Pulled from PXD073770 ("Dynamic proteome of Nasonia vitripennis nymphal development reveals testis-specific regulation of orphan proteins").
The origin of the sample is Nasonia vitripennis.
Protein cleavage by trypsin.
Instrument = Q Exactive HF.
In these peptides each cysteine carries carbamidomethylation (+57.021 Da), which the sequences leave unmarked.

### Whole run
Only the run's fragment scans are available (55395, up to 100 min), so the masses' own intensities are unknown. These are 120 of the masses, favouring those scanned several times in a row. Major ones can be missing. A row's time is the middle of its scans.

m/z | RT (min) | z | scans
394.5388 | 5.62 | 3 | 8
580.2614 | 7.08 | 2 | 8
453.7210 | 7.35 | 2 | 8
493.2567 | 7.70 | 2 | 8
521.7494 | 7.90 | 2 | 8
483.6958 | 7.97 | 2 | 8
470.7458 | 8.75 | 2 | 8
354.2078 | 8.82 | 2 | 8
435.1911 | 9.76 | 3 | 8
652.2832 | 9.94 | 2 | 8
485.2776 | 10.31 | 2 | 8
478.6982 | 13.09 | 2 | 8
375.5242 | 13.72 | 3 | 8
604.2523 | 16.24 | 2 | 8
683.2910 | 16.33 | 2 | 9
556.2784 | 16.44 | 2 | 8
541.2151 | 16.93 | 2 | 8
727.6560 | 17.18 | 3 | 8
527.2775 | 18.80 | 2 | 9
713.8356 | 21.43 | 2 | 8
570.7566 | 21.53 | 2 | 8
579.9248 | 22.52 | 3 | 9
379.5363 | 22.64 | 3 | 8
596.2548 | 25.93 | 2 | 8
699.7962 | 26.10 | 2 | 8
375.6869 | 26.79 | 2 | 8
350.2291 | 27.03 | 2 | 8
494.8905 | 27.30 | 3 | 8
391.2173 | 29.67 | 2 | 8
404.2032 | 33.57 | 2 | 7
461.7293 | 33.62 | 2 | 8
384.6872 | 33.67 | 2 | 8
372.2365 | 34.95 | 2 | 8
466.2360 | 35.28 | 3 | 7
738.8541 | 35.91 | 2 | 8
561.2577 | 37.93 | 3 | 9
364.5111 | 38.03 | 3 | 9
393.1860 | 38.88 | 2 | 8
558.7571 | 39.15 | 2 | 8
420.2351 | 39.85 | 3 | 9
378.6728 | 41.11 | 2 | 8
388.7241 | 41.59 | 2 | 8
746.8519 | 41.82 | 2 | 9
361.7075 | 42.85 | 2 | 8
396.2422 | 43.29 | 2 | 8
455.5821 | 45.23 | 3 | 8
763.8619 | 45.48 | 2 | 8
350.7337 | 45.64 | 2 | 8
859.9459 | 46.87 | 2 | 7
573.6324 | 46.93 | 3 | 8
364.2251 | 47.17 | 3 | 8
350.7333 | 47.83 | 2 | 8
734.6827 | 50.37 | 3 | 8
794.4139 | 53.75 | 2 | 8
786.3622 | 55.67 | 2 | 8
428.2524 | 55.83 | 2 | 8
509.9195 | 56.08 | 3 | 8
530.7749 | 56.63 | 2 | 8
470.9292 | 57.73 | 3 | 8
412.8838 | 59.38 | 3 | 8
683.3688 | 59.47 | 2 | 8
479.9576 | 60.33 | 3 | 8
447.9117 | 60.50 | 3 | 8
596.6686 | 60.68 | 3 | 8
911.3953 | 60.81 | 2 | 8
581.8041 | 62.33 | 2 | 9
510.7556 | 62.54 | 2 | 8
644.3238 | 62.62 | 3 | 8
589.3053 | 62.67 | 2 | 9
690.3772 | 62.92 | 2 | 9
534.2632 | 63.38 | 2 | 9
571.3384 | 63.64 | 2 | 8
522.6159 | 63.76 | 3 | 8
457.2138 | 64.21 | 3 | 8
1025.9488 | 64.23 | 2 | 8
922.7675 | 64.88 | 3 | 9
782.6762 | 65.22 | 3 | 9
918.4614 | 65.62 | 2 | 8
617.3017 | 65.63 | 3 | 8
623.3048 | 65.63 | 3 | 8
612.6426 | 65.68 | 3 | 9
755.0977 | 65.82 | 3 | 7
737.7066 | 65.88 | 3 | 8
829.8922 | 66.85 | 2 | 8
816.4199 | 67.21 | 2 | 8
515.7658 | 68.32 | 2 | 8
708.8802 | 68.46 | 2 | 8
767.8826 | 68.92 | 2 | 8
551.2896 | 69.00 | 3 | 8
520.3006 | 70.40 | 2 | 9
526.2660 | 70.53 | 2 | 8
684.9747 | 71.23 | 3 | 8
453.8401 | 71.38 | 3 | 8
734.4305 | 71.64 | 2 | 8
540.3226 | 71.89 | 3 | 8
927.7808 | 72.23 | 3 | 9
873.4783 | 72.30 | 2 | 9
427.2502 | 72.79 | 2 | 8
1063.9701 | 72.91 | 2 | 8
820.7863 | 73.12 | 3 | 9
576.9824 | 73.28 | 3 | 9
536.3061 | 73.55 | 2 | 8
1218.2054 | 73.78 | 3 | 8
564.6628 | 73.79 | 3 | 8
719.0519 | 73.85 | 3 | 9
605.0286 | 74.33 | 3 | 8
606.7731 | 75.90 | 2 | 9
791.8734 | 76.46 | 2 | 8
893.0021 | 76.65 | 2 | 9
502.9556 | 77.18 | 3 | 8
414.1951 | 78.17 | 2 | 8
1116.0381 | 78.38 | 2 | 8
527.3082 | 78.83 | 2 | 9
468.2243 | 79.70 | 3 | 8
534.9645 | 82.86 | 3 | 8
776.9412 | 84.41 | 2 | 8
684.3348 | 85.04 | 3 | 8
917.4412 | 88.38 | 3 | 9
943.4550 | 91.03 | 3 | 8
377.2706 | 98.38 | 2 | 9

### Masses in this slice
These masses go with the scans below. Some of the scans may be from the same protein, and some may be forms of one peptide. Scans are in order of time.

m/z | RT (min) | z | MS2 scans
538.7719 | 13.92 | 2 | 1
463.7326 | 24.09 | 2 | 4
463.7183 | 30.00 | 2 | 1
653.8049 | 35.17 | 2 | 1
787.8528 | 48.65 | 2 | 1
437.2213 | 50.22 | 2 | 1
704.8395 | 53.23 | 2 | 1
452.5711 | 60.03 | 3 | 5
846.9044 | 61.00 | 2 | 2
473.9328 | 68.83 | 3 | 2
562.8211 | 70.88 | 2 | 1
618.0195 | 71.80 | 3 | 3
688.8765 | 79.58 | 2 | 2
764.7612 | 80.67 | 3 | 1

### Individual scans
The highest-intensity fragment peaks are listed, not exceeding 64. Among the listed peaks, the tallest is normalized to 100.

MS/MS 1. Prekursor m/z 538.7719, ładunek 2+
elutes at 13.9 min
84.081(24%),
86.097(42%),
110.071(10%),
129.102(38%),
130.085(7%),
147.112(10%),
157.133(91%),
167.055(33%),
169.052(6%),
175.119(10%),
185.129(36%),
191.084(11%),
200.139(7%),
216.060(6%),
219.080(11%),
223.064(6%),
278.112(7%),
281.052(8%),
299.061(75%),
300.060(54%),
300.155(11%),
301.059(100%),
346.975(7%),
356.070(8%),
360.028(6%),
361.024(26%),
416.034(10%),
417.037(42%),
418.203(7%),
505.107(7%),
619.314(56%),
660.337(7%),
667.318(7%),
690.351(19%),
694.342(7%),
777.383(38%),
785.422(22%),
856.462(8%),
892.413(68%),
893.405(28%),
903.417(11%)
Peaks accounted for: 86.097 is L/I immonium; 157.133 is a_2; 175.119 is y_1; 185.129 is b_2; 300.155 is b_3; 619.314 is y_6; 690.351 is y_7; 777.383 is y_8; 892.413 is y_9
Proposed peptide: AIDSAGATNTR
Confidence in the match: almost certain

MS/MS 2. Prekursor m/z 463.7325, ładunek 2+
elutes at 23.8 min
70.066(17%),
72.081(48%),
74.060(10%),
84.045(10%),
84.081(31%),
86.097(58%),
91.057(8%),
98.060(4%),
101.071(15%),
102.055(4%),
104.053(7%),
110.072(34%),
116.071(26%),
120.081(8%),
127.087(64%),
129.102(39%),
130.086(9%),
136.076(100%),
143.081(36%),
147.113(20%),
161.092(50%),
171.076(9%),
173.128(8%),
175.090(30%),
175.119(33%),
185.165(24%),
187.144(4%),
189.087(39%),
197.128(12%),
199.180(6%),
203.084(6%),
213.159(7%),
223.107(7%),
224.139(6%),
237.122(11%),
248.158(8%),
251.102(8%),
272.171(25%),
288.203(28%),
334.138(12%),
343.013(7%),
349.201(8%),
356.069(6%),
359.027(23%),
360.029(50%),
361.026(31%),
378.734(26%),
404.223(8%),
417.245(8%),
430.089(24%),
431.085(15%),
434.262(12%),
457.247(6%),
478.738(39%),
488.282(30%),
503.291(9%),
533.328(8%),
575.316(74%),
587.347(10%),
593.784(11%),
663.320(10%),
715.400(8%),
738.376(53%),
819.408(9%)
Peaks accounted for: 74.060 is T immonium; 84.045 is E-H2O immonium; 86.097 is L/I immonium; 102.055 is E immonium; 136.076 is Y immonium; 161.092 is a_2; 171.076 is b_2-H2O; 175.119 is y_1; 189.087 is b_2; 288.203 is y_2; 334.138 is b_3-H2O; 417.245 is y_3; 488.282 is y_4; 575.316 is y_5; 738.376 is y_6
Proposed peptide: STYSAEIR
Confidence in the match: almost certain

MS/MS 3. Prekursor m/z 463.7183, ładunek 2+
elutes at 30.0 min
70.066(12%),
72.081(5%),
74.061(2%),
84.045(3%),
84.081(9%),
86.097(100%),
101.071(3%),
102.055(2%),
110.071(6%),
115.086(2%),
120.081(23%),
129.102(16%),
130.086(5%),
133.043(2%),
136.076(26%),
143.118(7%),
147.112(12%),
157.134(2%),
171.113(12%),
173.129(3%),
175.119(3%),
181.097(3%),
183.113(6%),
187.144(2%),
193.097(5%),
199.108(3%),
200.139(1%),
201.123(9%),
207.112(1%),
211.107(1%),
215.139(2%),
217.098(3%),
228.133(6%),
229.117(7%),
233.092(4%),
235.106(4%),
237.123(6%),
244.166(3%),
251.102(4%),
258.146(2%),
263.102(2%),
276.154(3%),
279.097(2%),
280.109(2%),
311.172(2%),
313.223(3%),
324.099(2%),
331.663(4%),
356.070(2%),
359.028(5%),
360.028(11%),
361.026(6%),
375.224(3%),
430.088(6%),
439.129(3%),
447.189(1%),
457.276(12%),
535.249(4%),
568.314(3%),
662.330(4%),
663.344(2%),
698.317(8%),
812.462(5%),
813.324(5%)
Peaks accounted for: 72.081 is V immonium; 84.045 is E-H2O immonium; 84.081 is K-NH3 immonium; 86.097 is L/I immonium; 102.055 is E immonium; 129.102 is y_1-H2O; 130.086 is y_1-NH3; 133.043 is C(cam) immonium; 136.076 is Y immonium; 147.112 is y_1; 201.123 is a_2; 211.107 is b_2-H2O; 229.117 is b_2; 251.102 is internal DY-CO; 258.146 is y_2-H2O; 276.154 is y_2; 279.097 is internal DY; 324.099 is internal YC; 375.224 is y_3; 439.129 is internal DYC; 535.249 is y_4; 698.317 is y_5
Proposed peptide: LDYCVEK
Confidence in the match: almost certain

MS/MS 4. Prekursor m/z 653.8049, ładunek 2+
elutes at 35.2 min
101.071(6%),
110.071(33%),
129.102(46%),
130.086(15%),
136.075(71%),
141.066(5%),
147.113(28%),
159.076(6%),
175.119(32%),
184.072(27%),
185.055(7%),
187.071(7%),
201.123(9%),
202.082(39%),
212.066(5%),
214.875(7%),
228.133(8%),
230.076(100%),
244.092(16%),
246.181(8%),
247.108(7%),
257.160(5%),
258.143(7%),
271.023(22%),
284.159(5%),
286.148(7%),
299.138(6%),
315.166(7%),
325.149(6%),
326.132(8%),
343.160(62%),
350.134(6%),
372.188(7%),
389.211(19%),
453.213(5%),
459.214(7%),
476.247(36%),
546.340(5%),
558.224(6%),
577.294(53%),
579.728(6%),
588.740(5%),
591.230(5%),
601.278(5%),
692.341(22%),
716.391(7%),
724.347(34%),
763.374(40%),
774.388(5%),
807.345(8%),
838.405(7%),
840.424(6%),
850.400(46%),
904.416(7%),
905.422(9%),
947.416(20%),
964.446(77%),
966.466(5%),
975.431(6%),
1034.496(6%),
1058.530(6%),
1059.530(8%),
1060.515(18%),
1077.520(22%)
Peaks accounted for: 101.071 is Q immonium; 129.102 is y_1-H2O; 130.086 is y_1-NH3; 147.113 is y_1; 202.082 is a_2; 212.066 is b_2-H2O; 228.133 is internal LN; 230.076 is b_2; 257.160 is y_2-H2O; 258.143 is y_2-NH3; 315.166 is a_3; 325.149 is b_3-H2O; 326.132 is b_3-NH3; 343.160 is b_3; 372.188 is y_3-NH3; 389.211 is y_3; 459.214 is y_4-NH3; 476.247 is y_4; 577.294 is y_5; 763.374 is y_6; 850.400 is y_7; 947.416 is y_8-NH3; 964.446 is y_8; 1059.530 is y_9-H2O; 1060.515 is y_9-NH3; 1077.520 is y_9
Proposed peptide: NDLNSWTSNQK
Confidence in the match: almost certain

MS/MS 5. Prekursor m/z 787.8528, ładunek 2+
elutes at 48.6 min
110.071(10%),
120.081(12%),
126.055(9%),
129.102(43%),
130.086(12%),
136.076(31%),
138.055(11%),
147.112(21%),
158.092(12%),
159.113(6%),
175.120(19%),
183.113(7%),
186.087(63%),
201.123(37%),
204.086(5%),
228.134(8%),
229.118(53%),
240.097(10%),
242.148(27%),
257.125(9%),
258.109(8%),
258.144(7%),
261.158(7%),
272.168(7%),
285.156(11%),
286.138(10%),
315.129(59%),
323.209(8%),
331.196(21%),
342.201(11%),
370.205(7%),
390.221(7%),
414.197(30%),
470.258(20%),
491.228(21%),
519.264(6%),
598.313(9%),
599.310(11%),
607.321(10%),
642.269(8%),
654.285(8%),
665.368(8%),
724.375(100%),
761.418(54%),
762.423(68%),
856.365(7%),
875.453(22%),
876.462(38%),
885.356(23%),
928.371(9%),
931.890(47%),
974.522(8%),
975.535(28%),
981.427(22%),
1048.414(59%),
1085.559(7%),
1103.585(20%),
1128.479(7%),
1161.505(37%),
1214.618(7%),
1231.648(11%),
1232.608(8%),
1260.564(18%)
Peaks accounted for: 129.102 is y_1-H2O; 130.086 is y_1-NH3; 136.076 is Y immonium; 147.112 is y_1; 158.092 is a_2; 186.087 is b_2; 315.129 is b_3; 331.196 is y_3; 414.197 is b_4; 491.228 is y_4; 654.285 is y_5; 885.356 is y_7; 1048.414 is y_8; 1161.505 is y_9; 1260.564 is y_10
Proposed peptide: NAEVIYCAYCPSK
Confidence in the match: almost certain
Further peaks fit a co-eluting peptide: DLLQQVNPPKYEK, charge 2, m/z 786.42; its peaks: 229.118 is b_2; 342.201 is b_3; 470.258 is b_4; 761.418 is y_6; 875.453 is y_7; 974.522 is y_8

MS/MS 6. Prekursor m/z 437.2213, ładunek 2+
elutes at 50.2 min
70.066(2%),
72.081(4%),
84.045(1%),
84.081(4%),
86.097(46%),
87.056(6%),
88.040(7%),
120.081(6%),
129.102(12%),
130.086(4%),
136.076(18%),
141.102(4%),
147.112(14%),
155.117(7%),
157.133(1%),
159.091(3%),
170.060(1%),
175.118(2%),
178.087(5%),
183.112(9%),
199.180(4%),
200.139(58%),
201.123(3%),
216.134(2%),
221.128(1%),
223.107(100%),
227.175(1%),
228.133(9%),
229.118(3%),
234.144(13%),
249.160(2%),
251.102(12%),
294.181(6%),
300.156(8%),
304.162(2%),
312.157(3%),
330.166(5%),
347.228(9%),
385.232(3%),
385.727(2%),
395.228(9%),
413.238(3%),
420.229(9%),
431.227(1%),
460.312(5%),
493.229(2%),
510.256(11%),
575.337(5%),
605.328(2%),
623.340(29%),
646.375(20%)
Peaks accounted for: 84.081 is K-NH3 immonium; 86.097 is L/I immonium; 88.040 is D immonium; 120.081 is F immonium; 129.102 is y_1-H2O; 130.086 is y_1-NH3; 136.076 is Y immonium; 147.112 is y_1; 201.123 is internal LD-CO; 223.107 is a_2; 229.118 is internal LD; 251.102 is b_2; 294.181 is y_2; 312.157 is internal LDT-H2O; 330.166 is internal LDT; 395.228 is y_3; 493.229 is y_4-NH3; 510.256 is y_4; 605.328 is y_5-H2O; 623.340 is y_5
Proposed peptide: SYLDTFK
Confidence in the match: almost certain
Further peaks fit a co-eluting peptide: NIADIISK, charge 2, m/z 437.25; its peaks: 228.133 is b_2; 234.144 is y_2; 347.228 is y_3; 460.312 is y_4; 575.337 is y_5; 646.375 is y_6

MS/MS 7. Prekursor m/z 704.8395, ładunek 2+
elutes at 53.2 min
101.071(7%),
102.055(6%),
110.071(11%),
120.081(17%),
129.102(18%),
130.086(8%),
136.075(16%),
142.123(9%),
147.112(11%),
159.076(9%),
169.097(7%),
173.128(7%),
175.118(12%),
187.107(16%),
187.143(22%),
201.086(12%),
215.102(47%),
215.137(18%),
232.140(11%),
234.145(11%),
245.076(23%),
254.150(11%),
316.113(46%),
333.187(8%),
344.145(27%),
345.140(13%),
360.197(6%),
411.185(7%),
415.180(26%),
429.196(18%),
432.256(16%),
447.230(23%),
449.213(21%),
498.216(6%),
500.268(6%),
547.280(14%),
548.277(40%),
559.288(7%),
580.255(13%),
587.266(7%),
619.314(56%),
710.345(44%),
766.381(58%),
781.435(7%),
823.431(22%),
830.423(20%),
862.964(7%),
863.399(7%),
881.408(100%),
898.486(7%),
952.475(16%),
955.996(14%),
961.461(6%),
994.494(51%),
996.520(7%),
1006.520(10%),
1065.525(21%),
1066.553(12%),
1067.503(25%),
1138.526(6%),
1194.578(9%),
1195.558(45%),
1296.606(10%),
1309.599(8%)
Peaks accounted for: 101.071 is Q immonium; 102.055 is E immonium; 120.081 is F immonium; 175.118 is y_1; 187.107 is a_2; 201.086 is internal EA; 215.102 is b_2; 232.140 is y_2; 245.076 is internal DE; 316.113 is internal DEA; 344.145 is b_3; 360.197 is y_3; 415.180 is b_4; 429.196 is internal DEAL; 447.230 is y_4; 548.277 is y_5; 619.314 is y_6; 766.381 is y_7; 863.399 is y_8-H2O; 881.408 is y_8; 994.494 is y_9; 1065.525 is y_10; 1194.578 is y_11; 1309.599 is y_12
Proposed peptide: VDEALDFATSQGR
Confidence in the match: almost certain

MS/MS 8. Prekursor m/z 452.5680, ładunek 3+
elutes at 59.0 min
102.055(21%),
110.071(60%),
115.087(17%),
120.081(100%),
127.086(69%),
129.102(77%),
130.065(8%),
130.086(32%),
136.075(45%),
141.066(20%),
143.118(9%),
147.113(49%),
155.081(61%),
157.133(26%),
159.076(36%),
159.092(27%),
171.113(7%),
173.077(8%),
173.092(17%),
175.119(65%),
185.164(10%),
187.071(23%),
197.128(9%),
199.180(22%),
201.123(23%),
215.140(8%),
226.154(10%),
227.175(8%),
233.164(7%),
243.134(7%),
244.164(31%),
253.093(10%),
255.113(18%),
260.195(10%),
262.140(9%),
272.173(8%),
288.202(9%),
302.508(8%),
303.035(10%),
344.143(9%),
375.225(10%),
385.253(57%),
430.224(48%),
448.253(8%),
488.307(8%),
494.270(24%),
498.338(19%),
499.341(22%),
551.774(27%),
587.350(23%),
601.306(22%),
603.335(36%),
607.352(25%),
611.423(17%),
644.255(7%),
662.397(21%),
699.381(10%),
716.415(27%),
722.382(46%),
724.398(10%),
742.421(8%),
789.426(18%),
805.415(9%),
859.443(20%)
Peaks accounted for: 110.071 is H immonium; 120.081 is F immonium; 127.086 is a_2; 155.081 is b_2; 159.092 is W immonium; 175.119 is y_1; 226.154 is a_3; 430.224 is y_7++; 494.270 is y_4; 551.774 is y_9++; 601.306 is y_10++; 607.352 is y_5; 722.382 is y_6; 859.443 is y_7
Proposed peptide: GPVGWHDLATFR
Confidence in the match: almost certain

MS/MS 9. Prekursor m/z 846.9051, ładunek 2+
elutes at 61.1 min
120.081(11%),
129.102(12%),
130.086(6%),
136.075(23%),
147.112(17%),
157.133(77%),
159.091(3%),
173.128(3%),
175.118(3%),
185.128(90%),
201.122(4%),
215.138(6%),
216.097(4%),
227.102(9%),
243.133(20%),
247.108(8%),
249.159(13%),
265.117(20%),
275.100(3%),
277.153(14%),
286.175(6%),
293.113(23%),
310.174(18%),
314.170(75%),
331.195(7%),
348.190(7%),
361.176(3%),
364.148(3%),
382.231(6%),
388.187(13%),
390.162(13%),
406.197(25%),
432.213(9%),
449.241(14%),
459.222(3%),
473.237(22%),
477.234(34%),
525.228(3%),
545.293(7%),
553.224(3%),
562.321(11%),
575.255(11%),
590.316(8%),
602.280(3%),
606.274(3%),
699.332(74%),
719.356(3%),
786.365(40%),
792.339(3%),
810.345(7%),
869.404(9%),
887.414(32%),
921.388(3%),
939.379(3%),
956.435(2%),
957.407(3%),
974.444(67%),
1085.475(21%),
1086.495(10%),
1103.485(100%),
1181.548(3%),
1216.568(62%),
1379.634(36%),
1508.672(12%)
Peaks accounted for: 129.102 is y_1-H2O; 130.086 is y_1-NH3; 136.075 is Y immonium; 147.112 is y_1; 157.133 is a_2; 185.128 is b_2; 215.138 is internal LE-CO; 227.102 is internal PE; 243.133 is internal LE; 249.159 is internal YL-CO; 265.117 is internal EY-CO; 275.100 is internal EY-H2O; 277.153 is internal YL; 286.175 is a_3; 293.113 is internal EY; 310.174 is y_2; 314.170 is b_3; 388.187 is internal LEY-H2O; 390.162 is internal PEY; 406.197 is internal LEY; 449.241 is a_4; 459.222 is b_4-H2O; 473.237 is y_3; 477.234 is b_4; 553.224 is internal PEYY; 562.321 is a_5; 590.316 is b_5; 602.280 is y_4; 699.332 is y_5; 719.356 is b_6; 786.365 is y_6; 869.404 is y_7-H2O; 887.414 is y_7; 956.435 is y_8-H2O; 974.444 is y_8; 1085.475 is y_9-H2O; 1103.485 is y_9; 1216.568 is y_10; 1379.634 is y_11; 1508.672 is y_12
Proposed peptide: ALEYLESTSPEYYK
Confidence in the match: almost certain

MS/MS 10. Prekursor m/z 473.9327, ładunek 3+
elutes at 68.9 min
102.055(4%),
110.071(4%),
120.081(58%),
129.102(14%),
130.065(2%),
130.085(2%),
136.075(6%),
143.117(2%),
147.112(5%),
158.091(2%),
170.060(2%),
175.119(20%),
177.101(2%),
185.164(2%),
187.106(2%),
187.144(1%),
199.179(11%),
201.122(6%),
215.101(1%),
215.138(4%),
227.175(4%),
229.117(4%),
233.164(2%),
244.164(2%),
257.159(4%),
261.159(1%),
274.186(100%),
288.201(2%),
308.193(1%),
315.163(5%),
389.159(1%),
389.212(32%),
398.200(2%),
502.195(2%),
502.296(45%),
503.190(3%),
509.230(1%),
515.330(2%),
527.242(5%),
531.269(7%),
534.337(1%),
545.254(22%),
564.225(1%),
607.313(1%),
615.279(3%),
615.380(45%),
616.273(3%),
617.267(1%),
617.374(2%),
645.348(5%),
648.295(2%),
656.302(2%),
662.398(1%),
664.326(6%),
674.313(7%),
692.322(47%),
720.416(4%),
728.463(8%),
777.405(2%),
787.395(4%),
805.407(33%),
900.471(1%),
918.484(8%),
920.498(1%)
Peaks accounted for: 102.055 is E immonium; 120.081 is F immonium; 158.091 is y_1-NH3; 175.119 is y_1; 187.106 is internal DV-CO; 199.179 is internal LL-CO; 201.122 is internal LD-CO; 215.101 is internal DV; 227.175 is internal LL; 229.117 is internal LD; 233.164 is internal FL-CO; 257.159 is y_2-NH3; 261.159 is internal FL; 274.186 is y_2; 308.193 is y_5++; 315.163 is b_3; 389.212 is y_3; 398.200 is b_4-H2O; 502.296 is y_4; 527.242 is b_5-H2O; 545.254 is b_5; 615.380 is y_5; 664.326 is a_6; 674.313 is b_6-H2O; 692.322 is b_6; 728.463 is y_6; 787.395 is b_7-H2O; 805.407 is b_7; 900.471 is b_8-H2O; 918.484 is b_8
Proposed peptide: KGETEFLLLDVR
Confidence in the match: almost certain

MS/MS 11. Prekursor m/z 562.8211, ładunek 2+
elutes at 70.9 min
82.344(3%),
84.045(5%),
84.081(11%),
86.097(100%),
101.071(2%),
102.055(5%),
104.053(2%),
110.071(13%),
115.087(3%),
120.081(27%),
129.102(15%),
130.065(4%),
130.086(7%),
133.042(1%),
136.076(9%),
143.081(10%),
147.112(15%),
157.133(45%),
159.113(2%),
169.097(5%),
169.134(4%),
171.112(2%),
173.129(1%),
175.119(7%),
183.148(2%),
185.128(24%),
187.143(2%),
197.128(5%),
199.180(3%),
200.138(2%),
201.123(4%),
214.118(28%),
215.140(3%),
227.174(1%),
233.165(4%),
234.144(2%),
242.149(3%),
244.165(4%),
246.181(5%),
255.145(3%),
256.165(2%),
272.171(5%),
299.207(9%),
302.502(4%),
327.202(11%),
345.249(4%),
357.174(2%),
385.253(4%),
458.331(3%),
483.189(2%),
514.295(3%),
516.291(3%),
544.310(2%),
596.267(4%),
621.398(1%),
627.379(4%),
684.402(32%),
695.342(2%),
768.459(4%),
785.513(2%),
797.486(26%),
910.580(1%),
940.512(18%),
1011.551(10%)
Peaks accounted for: 84.081 is K-NH3 immonium; 86.097 is L/I immonium; 120.081 is F immonium; 129.102 is y_1-H2O; 130.086 is y_1-NH3; 136.076 is Y immonium; 147.112 is y_1; 157.133 is a_2; 185.128 is b_2; 242.149 is b_3; 246.181 is y_2; 345.249 is y_3; 357.174 is b_4; 458.331 is y_4; 483.189 is internal GDFY; 621.398 is y_5; 768.459 is y_6; 940.512 is y_8; 1011.551 is y_9
Proposed peptide: LAGDFYLVVK
Confidence in the match: almost certain
Further peaks fit a co-eluting peptide: AAAIIGIEIPR, charge 2, m/z 562.35; its peaks: 143.081 is b_2; 175.119 is y_1; 214.118 is b_3; 272.171 is y_2; 327.202 is b_4; 385.253 is y_3; 514.295 is y_4; 627.379 is y_5; 684.402 is y_6; 797.486 is y_7

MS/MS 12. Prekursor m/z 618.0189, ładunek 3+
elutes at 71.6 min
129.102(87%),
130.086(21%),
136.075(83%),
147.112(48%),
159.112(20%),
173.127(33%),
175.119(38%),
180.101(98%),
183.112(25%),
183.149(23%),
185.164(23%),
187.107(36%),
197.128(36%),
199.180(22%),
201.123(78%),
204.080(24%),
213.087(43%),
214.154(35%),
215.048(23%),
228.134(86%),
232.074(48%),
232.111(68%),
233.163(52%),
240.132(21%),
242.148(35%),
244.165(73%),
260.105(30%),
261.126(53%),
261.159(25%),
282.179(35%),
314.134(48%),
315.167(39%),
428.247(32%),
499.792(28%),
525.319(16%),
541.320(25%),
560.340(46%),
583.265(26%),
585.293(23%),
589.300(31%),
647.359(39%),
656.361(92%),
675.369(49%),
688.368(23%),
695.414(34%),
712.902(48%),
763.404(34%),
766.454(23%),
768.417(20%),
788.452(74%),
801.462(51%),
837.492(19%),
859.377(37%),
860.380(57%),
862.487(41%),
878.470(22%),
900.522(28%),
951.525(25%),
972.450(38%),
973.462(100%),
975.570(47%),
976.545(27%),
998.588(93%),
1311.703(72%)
Peaks accounted for: none
Proposed peptide: no peptide assigned

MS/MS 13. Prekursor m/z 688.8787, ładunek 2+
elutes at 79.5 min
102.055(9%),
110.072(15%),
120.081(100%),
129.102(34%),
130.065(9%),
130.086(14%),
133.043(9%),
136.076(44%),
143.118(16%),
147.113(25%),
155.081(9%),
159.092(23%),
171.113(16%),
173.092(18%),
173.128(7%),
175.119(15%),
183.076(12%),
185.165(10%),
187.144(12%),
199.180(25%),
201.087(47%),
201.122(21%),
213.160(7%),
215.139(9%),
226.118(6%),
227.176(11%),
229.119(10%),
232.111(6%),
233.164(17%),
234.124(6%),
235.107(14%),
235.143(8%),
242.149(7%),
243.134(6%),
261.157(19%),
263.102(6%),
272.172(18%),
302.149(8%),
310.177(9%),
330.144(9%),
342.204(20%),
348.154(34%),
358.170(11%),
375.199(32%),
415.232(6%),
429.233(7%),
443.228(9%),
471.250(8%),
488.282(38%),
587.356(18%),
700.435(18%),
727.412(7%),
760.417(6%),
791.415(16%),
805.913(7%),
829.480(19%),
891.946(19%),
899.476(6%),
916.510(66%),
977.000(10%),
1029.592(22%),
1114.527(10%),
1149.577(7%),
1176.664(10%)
Peaks accounted for: 102.055 is a_1; 120.081 is F immonium; 129.102 is y_1-H2O; 130.086 is y_1-NH3; 147.113 is y_1; 173.092 is a_2; 173.128 is internal LS-CO; 183.076 is b_2-H2O; 185.165 is internal LV-CO; 201.087 is b_2; 201.122 is internal LS; 213.160 is internal LV; 215.139 is internal EL-CO; 243.134 is internal EL; 261.157 is y_2; 330.144 is b_3-H2O; 342.204 is internal ELV; 348.154 is b_3; 358.170 is y_3-NH3; 375.199 is y_3; 429.233 is internal SELV; 443.228 is b_4-H2O; 488.282 is y_4; 587.356 is y_5; 700.435 is y_6; 829.480 is y_7; 899.476 is y_8-NH3; 916.510 is y_8; 1029.592 is y_9; 1176.664 is y_10
Proposed peptide: EAFLSELVLNNK
Confidence in the match: highly likely

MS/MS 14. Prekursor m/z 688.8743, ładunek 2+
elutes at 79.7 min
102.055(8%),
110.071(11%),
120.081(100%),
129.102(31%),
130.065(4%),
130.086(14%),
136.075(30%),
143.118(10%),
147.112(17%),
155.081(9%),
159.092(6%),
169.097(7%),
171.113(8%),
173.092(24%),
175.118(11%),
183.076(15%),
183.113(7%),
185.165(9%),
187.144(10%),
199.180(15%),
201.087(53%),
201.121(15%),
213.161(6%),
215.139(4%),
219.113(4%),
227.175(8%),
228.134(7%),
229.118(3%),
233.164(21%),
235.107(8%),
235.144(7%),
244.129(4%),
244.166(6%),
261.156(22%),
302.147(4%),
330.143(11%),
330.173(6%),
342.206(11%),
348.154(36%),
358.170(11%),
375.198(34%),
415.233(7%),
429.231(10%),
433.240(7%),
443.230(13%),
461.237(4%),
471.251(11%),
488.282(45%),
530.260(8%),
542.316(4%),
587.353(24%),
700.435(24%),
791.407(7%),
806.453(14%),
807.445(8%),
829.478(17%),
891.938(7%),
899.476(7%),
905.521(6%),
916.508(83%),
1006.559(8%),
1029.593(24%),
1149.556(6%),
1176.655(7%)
The same precursor as scan 13 and at about the same time. Recurring here: that scan's y_3, y_4, y_5, y_6, y_7, y_8, y_9 and y_10.
Peaks accounted for: 102.055 is a_1; 120.081 is F immonium; 129.102 is y_1-H2O; 130.086 is y_1-NH3; 147.112 is y_1; 173.092 is a_2; 183.076 is b_2-H2O; 183.113 is internal LS-H2O; 185.165 is internal LV-CO; 201.087 is b_2; 201.121 is internal LS; 213.161 is internal LV; 219.113 is internal AF; 228.134 is internal LN; 244.129 is y_2-NH3; 261.156 is y_2; 330.143 is b_3-H2O; 342.206 is y_6-NH3++; 348.154 is b_3; 358.170 is y_3-NH3; 375.198 is y_3; 429.231 is internal SELV; 443.230 is b_4-H2O; 461.237 is b_4; 471.251 is y_4-NH3; 488.282 is y_4; 530.260 is b_5-H2O; 587.353 is y_5; 700.435 is y_6; 829.478 is y_7; 899.476 is y_8-NH3; 916.508 is y_8; 1029.593 is y_9; 1176.655 is y_10
Proposed peptide: EAFLSELVLNNK
Confidence in the match: almost certain

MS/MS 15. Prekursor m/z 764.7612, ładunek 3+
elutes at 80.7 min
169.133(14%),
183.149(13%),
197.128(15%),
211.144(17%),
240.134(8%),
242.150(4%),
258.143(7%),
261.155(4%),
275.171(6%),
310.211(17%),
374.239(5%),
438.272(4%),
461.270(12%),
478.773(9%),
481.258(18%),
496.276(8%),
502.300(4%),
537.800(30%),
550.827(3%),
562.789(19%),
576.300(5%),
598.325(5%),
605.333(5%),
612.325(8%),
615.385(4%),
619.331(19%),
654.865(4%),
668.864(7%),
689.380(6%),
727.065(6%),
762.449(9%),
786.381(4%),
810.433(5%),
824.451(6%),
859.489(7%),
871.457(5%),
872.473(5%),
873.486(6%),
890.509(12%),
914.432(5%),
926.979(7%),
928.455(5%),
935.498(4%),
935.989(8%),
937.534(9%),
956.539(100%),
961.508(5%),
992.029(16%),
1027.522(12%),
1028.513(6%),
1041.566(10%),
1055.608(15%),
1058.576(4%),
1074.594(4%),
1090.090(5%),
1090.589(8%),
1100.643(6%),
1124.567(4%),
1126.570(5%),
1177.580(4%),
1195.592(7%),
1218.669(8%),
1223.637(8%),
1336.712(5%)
Peaks accounted for: 169.133 is internal PV-CO; 183.149 is a_2; 197.128 is internal PV; 211.144 is b_2; 242.150 is internal IQ; 258.143 is y_2-NH3; 275.171 is y_2; 310.211 is b_3; 374.239 is y_3; 438.272 is internal PVIQ; 461.270 is y_4; 478.773 is y_9++; 496.276 is internal PGLLD; 537.800 is b_10++; 576.300 is y_5; 619.331 is b_11++; 668.864 is b_12++; 689.380 is y_6; 727.065 is y_20+++; 859.489 is y_8; 871.457 is y_16++; 926.979 is y_17-NH3++; 937.534 is b_9; 956.539 is y_9; 992.029 is y_18++; 1041.566 is y_19++; 1055.608 is y_10; 1074.594 is b_10; 1090.090 is y_20++; 1090.589 is y_20++ iso1; 1218.669 is y_11; 1336.712 is b_12
Proposed peptide: IPVIQASVEHYVPGLLDSVQK
Confidence in the match: almost certain

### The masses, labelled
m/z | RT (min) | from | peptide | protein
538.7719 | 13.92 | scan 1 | AIDSAGATNTR | Transmembrane protein 214-A (A0A7M7G2A7)
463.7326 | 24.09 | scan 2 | STYSAEIR | Leukotriene A(4) hydrolase (A0A7M7G9D0)
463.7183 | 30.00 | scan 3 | LDYCVEK | Leukotriene A(4) hydrolase (A0A7M7G9D0)
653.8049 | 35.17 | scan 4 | NDLNSWTSNQK | Leukotriene A(4) hydrolase (A0A7M7G9D0)
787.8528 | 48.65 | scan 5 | NAEVIYCAYCPSK | Guanine nucleotide exchange factor MSS4 homolog (A0A7M7QAE2)
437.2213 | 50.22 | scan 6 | SYLDTFK | Leukotriene A(4) hydrolase (A0A7M7G9D0)
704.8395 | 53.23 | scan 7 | VDEALDFATSQGR | Leukotriene A(4) hydrolase (A0A7M7G9D0)
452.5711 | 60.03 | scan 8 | GPVGWHDLATFR | Guanine nucleotide exchange factor MSS4 homolog (A0A7M7QAE2)
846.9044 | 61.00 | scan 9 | ALEYLESTSPEYYK | Transmembrane protein 214-A (A0A7M7G2A7)
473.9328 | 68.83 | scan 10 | KGETEFLLLDVR | Leukotriene A(4) hydrolase (A0A7M7G9D0)
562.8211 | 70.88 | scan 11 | LAGDFYLVVK | Transmembrane protein 214-A (A0A7M7G2A7)
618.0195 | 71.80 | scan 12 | not assigned | -
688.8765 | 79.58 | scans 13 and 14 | EAFLSELVLNNK | Leukotriene A(4) hydrolase (A0A7M7G9D0)
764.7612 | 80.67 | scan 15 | IPVIQASVEHYVPGLLDSVQK | Transmembrane protein 214-A (A0A7M7G2A7)

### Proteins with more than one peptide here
- Scans 1, 9, 11 and 15: 4 peptides of Transmembrane protein 214-A (A0A7M7G2A7). These scans cover residues 179-189, 533-546, 558-567 and 585-605 of its 683 residues.
- Scans 2, 3, 4, 6, 7, 10, 13 and 14: 7 peptides of Leukotriene A(4) hydrolase (A0A7M7G9D0). These scans cover residues 85-96, 112-118, 197-204, 450-456, 528-550 and 591-603 of its 656 residues.
- Scans 5 and 8: 2 peptides of Guanine nucleotide exchange factor MSS4 homolog (A0A7M7QAE2). These scans cover residues 18-30 and 98-109 of its 124 residues.